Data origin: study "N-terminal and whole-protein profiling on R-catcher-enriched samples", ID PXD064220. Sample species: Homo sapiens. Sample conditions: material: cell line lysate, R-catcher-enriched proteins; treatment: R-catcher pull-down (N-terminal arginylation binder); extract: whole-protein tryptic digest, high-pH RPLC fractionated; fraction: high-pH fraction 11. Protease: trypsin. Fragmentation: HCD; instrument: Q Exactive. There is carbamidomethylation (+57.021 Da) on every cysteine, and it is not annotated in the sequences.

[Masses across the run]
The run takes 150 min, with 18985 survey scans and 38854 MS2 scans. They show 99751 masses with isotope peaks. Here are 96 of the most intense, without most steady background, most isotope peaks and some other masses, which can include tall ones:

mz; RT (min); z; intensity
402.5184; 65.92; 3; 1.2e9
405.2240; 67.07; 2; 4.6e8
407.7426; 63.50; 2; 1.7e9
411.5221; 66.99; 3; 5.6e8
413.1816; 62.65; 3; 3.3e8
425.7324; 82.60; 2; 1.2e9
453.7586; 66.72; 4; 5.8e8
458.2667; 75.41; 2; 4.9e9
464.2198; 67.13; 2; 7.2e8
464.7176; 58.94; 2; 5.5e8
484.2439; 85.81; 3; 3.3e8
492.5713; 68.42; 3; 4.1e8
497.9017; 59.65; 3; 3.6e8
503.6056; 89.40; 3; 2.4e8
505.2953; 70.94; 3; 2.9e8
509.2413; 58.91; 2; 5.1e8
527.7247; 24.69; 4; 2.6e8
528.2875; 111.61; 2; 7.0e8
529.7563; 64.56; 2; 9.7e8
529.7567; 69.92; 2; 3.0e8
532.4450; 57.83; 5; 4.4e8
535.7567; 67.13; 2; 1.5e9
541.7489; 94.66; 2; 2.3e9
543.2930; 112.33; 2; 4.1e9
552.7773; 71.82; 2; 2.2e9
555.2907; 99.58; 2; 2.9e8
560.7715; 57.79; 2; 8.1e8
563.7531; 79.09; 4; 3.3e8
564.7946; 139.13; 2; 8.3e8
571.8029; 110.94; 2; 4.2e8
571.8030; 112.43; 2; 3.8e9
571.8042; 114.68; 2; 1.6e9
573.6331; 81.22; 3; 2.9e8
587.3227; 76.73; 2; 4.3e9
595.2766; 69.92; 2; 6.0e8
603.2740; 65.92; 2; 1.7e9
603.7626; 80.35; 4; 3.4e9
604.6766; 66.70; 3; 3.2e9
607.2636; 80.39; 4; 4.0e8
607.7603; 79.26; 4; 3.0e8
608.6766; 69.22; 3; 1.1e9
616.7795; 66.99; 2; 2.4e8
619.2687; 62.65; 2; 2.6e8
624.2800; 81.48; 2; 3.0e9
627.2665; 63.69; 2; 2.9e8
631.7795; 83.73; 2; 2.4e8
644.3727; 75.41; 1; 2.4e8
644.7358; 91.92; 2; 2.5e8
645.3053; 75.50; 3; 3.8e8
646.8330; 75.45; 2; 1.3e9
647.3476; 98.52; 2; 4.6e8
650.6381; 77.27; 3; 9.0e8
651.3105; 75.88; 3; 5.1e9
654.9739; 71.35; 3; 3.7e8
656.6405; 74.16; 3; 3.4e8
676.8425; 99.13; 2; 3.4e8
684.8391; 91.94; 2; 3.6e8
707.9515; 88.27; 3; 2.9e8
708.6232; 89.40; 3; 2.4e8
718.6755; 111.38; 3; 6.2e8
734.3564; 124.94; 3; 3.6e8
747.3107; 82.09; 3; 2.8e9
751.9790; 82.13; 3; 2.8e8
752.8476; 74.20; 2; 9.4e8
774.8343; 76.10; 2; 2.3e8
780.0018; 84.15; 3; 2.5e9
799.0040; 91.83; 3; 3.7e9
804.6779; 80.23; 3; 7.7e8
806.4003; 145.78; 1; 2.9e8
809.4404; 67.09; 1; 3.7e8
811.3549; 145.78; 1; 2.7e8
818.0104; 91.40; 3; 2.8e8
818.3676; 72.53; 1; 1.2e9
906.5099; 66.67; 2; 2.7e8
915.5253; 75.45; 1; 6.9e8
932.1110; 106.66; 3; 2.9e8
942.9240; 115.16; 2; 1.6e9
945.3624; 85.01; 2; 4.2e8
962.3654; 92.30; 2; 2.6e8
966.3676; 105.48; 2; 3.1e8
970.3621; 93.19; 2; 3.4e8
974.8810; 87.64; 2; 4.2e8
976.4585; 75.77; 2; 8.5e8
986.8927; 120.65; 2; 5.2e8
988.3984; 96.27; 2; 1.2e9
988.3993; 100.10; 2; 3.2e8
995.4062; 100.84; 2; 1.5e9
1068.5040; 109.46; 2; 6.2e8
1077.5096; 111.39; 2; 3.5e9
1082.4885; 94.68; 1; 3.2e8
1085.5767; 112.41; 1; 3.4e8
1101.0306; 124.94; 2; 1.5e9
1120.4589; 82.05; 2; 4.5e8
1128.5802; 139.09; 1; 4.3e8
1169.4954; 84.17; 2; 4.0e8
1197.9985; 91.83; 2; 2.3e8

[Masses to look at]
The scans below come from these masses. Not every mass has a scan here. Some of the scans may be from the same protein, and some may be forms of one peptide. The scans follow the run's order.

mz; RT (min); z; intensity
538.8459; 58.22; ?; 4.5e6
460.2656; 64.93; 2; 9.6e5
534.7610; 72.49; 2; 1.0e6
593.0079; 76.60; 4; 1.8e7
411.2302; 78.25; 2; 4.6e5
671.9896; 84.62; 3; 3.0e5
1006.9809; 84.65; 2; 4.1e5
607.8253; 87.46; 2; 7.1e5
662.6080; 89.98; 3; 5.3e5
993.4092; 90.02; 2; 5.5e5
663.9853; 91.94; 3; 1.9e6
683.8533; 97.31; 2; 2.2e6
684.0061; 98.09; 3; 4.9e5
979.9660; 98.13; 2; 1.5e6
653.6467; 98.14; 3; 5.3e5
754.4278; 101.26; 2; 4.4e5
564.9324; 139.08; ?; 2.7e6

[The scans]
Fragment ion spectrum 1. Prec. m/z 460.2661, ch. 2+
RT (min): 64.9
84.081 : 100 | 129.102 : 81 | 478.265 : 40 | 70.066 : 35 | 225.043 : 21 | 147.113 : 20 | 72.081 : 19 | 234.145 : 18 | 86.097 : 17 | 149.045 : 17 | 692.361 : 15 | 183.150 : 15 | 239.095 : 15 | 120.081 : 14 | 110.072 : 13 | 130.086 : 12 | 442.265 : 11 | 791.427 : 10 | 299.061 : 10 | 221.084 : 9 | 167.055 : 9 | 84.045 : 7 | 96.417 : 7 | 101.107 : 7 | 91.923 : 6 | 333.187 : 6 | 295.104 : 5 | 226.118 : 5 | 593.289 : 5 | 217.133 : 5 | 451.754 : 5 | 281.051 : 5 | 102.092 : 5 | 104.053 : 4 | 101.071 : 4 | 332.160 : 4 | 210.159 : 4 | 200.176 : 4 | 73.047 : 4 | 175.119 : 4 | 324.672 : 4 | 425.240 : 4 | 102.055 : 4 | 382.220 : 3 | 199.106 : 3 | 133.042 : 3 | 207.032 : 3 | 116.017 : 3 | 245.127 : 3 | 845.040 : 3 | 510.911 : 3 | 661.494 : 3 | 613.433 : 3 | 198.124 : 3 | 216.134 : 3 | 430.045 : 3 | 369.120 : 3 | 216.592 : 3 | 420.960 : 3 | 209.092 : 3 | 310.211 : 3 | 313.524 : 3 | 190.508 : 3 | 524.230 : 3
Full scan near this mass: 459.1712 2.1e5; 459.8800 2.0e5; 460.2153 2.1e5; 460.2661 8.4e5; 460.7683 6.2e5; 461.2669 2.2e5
Ranking:
- KVVDPFSK (99%)
Fragment assignments: 147.11: y1, 234.15: y2, 478.27: y4, 593.29: y5, 692.36: y6, 791.43: y7, 442.27: b4, 129.10: y1-H2O, 130.09: y1-NH3, 216.13: y2-H2O, 210.16: b2-H2O, 310.21: b3-NH3, 425.24: b4-NH3, 101.11: a1, 200.18: a2, 451.75: precursor-NH3++, 332.16: int(PFS), 70.07: imm P, 72.08: imm V, 84.08: imm K-NH3, 120.08: imm F

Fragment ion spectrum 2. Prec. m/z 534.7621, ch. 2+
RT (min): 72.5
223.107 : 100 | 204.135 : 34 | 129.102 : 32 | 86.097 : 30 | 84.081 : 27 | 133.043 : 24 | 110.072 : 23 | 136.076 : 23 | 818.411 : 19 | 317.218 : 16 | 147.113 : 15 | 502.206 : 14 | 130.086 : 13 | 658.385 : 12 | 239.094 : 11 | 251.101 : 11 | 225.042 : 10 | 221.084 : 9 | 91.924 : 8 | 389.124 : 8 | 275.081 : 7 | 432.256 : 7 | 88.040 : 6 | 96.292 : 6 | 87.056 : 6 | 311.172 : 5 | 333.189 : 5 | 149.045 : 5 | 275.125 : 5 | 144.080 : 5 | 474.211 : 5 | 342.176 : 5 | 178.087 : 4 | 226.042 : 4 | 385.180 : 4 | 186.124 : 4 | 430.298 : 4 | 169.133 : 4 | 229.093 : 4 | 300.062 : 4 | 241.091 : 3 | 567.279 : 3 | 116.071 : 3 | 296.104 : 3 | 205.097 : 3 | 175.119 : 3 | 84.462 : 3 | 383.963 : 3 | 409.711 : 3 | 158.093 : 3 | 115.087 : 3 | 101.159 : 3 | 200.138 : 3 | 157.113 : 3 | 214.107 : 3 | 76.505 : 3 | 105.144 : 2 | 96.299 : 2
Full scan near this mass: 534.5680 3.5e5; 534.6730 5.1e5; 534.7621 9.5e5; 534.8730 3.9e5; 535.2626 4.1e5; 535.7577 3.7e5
Ranking:
- SYCNNILGK (99%)
Fragment assignments: 147.11: y1, 204.14: y2, 317.22: y3, 430.30: y4, 658.39: y6, 818.41: y7, 409.71: y7++, 251.10: b2, 129.10: y1-H2O, 130.09: y1-NH3, 186.12: y2-H2O, 223.11: a2, 229.09: int(NN), 275.08: int(CN), 342.18: int(NNI), 389.12: int(CNN), 502.21: int(CNNI), 84.08: imm K-NH3, 86.10: imm L/I, 87.06: imm N, 133.04: imm C(cam), 136.08: imm Y

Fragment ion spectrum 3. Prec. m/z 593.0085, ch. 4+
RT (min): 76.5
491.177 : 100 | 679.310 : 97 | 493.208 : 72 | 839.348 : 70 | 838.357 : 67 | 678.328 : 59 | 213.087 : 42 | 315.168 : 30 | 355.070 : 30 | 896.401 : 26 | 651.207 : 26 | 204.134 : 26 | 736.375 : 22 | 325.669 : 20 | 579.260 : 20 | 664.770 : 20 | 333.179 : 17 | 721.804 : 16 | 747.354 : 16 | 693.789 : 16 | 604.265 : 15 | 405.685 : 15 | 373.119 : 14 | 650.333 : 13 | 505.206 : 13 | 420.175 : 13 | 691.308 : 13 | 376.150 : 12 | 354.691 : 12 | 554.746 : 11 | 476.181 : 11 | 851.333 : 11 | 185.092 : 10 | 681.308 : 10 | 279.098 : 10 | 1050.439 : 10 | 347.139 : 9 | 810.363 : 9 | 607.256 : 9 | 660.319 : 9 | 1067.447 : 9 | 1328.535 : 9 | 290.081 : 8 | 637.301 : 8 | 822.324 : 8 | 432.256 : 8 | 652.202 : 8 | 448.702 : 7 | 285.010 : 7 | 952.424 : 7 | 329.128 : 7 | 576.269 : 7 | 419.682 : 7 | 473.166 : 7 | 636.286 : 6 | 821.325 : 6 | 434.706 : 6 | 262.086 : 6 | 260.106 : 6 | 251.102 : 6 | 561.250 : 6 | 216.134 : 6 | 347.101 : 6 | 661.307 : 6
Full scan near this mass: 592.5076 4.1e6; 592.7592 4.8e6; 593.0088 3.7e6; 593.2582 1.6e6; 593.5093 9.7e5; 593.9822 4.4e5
Ranking: no peptide assigned

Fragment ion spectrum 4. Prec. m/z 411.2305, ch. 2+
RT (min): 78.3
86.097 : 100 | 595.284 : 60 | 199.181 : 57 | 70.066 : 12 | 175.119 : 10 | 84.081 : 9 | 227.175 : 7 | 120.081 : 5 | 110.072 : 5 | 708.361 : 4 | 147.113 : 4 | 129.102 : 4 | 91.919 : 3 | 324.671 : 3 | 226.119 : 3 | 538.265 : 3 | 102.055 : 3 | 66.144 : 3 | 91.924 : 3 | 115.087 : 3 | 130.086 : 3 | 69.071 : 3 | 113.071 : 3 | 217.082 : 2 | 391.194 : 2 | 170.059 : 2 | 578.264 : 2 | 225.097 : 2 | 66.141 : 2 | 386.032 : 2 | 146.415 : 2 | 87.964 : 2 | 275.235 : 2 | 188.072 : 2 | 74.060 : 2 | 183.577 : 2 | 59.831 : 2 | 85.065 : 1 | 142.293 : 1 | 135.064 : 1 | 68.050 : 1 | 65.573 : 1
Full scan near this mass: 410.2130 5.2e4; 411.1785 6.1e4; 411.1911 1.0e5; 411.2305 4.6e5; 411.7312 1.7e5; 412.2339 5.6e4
Ranking:
- LIGFSER (95%)
Fragment assignments: 175.12: y1, 391.19: y3, 538.27: y4, 595.28: y5, 708.36: y6, 227.18: b2, 199.18: a2, 217.08: int(SE), 86.10: imm L/I, 102.06: imm E, 120.08: imm F

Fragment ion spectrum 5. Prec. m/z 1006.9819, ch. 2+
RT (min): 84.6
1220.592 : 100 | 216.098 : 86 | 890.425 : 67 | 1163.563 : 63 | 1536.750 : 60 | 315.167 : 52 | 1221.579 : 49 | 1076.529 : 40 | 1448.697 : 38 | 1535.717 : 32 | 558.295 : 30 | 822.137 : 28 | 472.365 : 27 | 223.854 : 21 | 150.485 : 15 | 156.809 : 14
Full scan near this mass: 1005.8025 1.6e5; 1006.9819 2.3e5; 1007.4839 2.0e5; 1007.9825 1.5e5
Ranking:
- TNVYSDLGSSVSSSAGQTPR (90%)
Fragment assignments: 558.30: y5, 890.43: y9, 1076.53: y11, 1163.56: y12, 1220.59: y13, 1448.70: y15, 1535.72: y16, 216.10: b2, 315.17: b3

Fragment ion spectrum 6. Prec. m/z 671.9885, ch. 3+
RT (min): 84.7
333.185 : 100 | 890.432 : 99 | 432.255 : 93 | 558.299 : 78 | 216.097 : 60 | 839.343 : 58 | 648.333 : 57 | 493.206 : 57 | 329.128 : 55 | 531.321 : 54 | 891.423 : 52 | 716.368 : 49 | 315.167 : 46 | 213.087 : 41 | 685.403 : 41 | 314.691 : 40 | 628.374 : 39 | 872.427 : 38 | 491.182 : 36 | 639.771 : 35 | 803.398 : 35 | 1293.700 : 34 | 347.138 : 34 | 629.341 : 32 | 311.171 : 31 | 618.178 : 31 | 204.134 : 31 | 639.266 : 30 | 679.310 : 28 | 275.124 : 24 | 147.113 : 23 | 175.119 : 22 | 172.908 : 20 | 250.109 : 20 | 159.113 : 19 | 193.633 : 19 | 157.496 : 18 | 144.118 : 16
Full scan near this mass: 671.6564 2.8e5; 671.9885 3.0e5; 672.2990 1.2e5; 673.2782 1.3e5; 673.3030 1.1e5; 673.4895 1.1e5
Ranking:
- TNVYSDLGSSVSSSAGQTPR selected as M+1 (90%)
Fragment assignments: 175.12: y1, 558.30: y5, 629.34: y6, 716.37: y7, 803.40: y8, 890.43: y9, 216.10: b2, 315.17: b3, 872.43: y9-H2O

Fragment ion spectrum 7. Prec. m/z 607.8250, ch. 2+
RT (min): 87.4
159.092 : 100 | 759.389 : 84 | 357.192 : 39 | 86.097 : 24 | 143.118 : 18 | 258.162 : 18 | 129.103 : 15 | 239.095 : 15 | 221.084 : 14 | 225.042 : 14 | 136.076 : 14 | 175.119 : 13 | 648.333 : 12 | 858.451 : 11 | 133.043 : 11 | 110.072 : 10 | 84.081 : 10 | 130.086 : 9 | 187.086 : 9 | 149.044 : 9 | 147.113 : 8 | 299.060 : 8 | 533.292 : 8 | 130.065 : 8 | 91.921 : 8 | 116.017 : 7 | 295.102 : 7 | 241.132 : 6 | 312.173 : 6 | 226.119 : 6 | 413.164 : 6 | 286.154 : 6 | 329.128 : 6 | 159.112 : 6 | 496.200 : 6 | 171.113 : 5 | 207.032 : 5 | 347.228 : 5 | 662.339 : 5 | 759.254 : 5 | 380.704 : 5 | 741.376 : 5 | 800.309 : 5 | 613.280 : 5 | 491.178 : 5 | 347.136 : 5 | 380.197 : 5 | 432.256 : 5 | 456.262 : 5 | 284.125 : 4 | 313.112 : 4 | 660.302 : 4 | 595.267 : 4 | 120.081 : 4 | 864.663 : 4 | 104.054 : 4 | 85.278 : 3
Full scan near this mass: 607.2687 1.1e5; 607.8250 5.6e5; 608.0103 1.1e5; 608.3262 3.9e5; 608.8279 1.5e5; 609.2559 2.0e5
Ranking:
- GIWVPEGETVK (99%)
Fragment assignments: 147.11: y1, 347.23: y3, 533.29: y5, 662.34: y6, 759.39: y7, 380.20: y7++, 858.45: y8, 171.11: b2, 357.19: b3, 456.26: b4, 129.10: y1-H2O, 130.09: y1-NH3, 741.38: y7-H2O, 143.12: a2, 258.16: int(WV-CO), 284.13: int(PEG), 286.15: int(WV), 413.16: int(PEGE), 613.28: int(PEGETV), 84.08: imm K-NH3, 86.10: imm L/I, 159.09: imm W

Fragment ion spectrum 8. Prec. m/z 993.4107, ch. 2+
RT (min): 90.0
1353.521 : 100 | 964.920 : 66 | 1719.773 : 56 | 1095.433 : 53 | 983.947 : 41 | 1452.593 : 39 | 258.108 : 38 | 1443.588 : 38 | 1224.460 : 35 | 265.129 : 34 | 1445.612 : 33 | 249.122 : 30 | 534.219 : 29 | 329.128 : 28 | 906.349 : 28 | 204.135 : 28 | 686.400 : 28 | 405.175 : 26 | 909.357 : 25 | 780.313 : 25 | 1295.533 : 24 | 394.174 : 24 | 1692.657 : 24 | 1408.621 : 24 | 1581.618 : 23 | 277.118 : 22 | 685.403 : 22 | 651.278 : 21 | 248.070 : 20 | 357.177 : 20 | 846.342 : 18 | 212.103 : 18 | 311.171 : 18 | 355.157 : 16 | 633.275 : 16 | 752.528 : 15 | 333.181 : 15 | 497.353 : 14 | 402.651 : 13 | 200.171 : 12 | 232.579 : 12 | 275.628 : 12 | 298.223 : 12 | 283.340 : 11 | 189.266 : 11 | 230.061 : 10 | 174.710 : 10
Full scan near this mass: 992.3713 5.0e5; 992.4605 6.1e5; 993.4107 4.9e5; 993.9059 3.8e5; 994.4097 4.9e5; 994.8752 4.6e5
Ranking:
- FEQEVEEWEEEQSCK (99%)
Fragment assignments: 394.17: y3, 651.28: y5, 780.31: y6, 909.36: y7, 1095.43: y8, 1224.46: y9, 1353.52: y10, 1452.59: y11, 1581.62: y12, 277.12: b2, 405.18: b3, 534.22: b4, 633.28: b5, 1692.66: y13-NH3, 846.34: y13-H2O++, 249.12: a2, 248.07: int(SC), 258.11: int(EQ), 357.18: int(QEV)

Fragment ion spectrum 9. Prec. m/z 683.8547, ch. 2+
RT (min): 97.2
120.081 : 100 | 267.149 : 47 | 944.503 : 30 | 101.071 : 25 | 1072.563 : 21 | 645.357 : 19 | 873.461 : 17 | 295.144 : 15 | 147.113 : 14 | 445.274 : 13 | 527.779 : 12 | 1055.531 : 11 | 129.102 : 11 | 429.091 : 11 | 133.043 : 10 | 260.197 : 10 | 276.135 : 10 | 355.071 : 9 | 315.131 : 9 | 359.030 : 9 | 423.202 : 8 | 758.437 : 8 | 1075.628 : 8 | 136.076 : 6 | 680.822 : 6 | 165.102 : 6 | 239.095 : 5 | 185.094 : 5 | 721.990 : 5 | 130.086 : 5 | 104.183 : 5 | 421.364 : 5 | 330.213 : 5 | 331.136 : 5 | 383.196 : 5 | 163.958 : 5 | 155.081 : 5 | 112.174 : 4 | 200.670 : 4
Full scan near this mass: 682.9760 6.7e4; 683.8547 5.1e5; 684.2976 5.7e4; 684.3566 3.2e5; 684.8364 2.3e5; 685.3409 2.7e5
Ranking:
- FFQADIAENALK (99%)
Fragment assignments: 147.11: y1, 260.20: y2, 445.27: y4, 645.36: y6, 758.44: y7, 873.46: y8, 944.50: y9, 1072.56: y10, 295.14: b2, 423.20: b3, 129.10: y1-H2O, 130.09: y1-NH3, 1055.53: y10-NH3, 527.78: y10-H2O++, 267.15: a2, 276.14: int(FQ), 315.13: int(QAD), 101.07: imm Q, 120.08: imm F

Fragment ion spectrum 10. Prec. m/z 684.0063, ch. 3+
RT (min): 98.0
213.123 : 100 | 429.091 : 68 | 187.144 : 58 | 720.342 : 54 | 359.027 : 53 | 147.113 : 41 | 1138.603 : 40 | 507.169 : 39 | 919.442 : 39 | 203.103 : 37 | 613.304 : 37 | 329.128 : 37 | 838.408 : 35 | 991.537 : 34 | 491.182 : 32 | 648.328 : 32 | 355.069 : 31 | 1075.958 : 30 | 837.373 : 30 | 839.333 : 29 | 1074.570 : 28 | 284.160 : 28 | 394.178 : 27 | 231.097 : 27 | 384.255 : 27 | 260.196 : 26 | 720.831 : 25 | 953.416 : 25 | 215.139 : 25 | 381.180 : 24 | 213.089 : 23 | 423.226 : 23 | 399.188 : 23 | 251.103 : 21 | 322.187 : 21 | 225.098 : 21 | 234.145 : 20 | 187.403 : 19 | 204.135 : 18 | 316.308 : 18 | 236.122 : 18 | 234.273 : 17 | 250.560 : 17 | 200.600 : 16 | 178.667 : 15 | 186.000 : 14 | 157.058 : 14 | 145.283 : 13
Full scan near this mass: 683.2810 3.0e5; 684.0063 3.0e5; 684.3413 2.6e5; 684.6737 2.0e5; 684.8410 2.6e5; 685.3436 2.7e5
Ranking:
- [+27.9949]-ALADLVHSHIQSNELCSK (30%)
- other (70%)
Fragment assignments: 147.11: y1, 234.15: y2, 394.18: y3, 837.37: y7, 720.34: y12++, 919.44: y16++, 613.30: y16+++, 213.12: b2, 284.16: b3, 399.19: b4, 381.18: b4-H2O

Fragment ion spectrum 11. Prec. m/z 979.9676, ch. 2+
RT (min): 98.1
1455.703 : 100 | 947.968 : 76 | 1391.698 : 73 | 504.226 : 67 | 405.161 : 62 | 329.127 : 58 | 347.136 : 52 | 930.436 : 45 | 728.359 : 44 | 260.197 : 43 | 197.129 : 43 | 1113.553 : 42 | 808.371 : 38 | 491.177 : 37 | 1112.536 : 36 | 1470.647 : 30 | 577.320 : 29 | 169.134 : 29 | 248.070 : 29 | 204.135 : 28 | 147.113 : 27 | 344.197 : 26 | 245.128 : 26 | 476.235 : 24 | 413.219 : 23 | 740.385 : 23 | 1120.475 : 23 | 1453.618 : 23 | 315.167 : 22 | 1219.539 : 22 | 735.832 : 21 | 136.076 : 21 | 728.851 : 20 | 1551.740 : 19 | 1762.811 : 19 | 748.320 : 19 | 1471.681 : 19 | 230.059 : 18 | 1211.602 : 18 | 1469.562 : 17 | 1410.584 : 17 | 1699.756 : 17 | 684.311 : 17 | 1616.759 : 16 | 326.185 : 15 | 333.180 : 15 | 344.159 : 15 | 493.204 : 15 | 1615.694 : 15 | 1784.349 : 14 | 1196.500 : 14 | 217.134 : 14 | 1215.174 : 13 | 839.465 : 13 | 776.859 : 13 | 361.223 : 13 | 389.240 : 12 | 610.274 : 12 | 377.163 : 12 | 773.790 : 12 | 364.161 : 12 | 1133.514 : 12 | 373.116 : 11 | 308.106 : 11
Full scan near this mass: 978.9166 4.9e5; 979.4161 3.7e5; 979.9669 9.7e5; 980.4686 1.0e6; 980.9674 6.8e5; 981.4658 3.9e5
Ranking:
- VPFCPM[+15.9949]VGSEVYSTEIK (99%)
Fragment assignments: 147.11: y1, 260.20: y2, 389.24: y3, 577.32: y5, 740.39: y6, 839.47: y7, 1112.54: y10, 1211.60: y11, 1455.70: y13, 728.36: y13++, 808.37: y14++, 1762.81: y15, 930.44: y16++, 197.13: b2, 344.20: b3, 504.23: b4, 748.32: b6, 1120.48: b10, 1219.54: b11, 1699.76: b15, 476.24: y8-NH3++, 1391.70: y13-CH4SO, 1551.74: y14-CH4SO, 326.19: b3-H2O, 169.13: a2, 947.97: precursor-CH4SO++, 217.13: int(PF-CO), 245.13: int(PF), 308.11: int(FC), 405.16: int(PFC), 136.08: imm Y

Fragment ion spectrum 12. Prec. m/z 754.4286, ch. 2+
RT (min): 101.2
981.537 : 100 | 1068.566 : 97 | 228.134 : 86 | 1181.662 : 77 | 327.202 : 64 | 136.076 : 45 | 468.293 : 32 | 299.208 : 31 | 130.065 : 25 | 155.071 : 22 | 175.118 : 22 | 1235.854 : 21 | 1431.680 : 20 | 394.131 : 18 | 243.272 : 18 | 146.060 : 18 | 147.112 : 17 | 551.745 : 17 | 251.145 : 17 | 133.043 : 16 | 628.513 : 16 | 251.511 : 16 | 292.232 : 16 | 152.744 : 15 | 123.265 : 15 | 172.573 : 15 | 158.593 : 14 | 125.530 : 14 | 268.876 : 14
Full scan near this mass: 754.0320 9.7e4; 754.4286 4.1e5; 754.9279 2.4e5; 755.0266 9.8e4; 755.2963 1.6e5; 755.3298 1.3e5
Ranking:
- GGLVISPESLSPPVR (90%)
Fragment assignments: 175.12: y1, 468.29: y4, 981.54: y9, 1068.57: y10, 228.13: b3, 327.20: b4, 299.21: a4

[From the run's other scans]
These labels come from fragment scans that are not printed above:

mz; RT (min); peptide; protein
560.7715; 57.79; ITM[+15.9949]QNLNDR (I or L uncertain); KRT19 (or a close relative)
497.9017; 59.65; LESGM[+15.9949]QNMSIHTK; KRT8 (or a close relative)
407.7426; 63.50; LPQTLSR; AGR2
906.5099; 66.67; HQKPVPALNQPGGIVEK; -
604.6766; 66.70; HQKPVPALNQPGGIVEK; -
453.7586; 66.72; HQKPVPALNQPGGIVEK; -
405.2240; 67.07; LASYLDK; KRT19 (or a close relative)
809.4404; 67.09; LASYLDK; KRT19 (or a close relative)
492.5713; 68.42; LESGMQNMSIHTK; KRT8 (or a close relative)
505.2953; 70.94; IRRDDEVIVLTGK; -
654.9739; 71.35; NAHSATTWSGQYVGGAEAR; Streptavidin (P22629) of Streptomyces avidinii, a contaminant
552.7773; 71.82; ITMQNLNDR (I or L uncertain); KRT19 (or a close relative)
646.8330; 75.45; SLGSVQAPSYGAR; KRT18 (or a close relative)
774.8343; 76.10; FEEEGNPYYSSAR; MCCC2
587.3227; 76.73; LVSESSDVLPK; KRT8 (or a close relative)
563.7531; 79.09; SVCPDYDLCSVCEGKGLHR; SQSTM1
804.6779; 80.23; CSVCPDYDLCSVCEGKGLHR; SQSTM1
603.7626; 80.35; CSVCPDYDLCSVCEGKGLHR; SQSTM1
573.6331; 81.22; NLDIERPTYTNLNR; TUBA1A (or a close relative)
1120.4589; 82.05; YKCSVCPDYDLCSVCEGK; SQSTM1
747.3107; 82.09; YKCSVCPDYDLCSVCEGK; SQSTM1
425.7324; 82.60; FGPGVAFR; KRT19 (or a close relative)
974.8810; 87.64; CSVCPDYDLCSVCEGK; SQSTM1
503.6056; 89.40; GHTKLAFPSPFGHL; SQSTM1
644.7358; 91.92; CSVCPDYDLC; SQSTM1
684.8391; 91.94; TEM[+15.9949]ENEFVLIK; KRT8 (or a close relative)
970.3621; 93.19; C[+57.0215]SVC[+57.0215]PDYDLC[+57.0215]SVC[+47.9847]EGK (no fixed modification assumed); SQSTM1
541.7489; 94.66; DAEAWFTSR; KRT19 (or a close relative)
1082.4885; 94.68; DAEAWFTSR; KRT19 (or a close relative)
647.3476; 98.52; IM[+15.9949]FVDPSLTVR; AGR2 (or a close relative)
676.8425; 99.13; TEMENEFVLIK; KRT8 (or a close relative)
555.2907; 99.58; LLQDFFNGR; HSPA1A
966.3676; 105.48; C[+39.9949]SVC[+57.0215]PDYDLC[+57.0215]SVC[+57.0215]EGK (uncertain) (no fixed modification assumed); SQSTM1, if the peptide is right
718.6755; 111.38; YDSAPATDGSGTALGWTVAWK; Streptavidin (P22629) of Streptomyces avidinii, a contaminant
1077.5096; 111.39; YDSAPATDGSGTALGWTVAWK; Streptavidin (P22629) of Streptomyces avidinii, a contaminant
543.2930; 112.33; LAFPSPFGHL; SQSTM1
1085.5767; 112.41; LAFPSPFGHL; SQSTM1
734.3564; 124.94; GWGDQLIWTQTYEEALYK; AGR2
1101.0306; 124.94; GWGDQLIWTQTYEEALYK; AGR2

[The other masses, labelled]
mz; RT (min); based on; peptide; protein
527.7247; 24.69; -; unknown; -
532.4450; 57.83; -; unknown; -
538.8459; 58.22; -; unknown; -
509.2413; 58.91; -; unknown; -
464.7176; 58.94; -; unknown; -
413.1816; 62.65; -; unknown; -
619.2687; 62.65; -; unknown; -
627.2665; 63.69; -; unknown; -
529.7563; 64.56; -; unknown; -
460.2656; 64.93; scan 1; KVVDPFSK; RPS3A
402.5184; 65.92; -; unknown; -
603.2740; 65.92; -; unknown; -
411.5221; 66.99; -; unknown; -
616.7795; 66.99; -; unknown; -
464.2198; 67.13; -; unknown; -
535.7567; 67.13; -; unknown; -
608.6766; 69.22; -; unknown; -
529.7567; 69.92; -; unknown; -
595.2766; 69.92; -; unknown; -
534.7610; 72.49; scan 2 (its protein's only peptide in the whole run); SYCNNILGK; LMO7 (rests on one peptide)
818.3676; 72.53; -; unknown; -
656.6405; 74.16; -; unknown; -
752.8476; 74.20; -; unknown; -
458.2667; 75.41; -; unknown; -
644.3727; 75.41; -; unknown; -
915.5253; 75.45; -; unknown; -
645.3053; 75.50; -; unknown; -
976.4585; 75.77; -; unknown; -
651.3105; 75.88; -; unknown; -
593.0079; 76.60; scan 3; unknown; -
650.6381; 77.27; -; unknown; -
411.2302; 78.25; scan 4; LIGFSER; ACAD10
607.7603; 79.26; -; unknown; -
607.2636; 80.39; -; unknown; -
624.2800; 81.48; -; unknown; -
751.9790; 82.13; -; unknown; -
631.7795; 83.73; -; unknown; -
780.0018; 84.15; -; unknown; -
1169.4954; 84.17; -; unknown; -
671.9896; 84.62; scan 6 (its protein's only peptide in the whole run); TNVYSDLGSSVSSSAGQTPR selected as M+1; RAB11FIP4 (rests on one peptide)
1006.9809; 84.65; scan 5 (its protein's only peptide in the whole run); TNVYSDLGSSVSSSAGQTPR; RAB11FIP4 (rests on one peptide)
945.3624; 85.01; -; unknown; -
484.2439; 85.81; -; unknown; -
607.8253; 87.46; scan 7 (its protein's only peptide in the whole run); GIWVPEGETVK; ERBB4 (rests on one peptide)
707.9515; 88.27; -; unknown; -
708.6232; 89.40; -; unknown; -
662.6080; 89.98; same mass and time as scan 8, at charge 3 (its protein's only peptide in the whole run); FEQEVEEWEEEQSCK; USP28 (rests on one peptide)
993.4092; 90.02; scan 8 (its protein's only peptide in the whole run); FEQEVEEWEEEQSCK; USP28 (rests on one peptide)
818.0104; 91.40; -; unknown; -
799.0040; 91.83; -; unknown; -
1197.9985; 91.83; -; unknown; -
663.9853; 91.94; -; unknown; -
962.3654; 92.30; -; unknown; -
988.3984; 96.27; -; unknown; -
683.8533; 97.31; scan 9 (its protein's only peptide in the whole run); FFQADIAENALK; NDUFAF5 (rests on one peptide)
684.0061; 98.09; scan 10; [+27.9949]-ALADLVHSHIQSNELCSK (only a guess); FECH, if the peptide is right
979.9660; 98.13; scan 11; VPFCPM[+15.9949]VGSEVYSTEIK; RUVBL1
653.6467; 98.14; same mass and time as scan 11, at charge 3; VPFCPM[+15.9949]VGSEVYSTEIK; RUVBL1
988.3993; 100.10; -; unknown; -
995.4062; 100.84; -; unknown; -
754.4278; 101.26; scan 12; GGLVISPESLSPPVR; ACAD10
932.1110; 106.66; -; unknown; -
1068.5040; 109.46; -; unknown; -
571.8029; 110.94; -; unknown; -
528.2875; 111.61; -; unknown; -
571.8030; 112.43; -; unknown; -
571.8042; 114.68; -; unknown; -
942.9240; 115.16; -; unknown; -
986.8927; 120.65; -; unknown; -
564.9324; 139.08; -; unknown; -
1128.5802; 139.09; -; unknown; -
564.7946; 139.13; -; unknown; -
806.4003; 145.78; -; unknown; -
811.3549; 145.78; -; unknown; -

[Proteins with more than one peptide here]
- Scans 4 and 12: 2 peptides of Acyl-CoA dehydrogenase family member 10 (ACAD10, Q6JQN1). These scans cover residues 650-664 and 925-931 of its 1059 residues.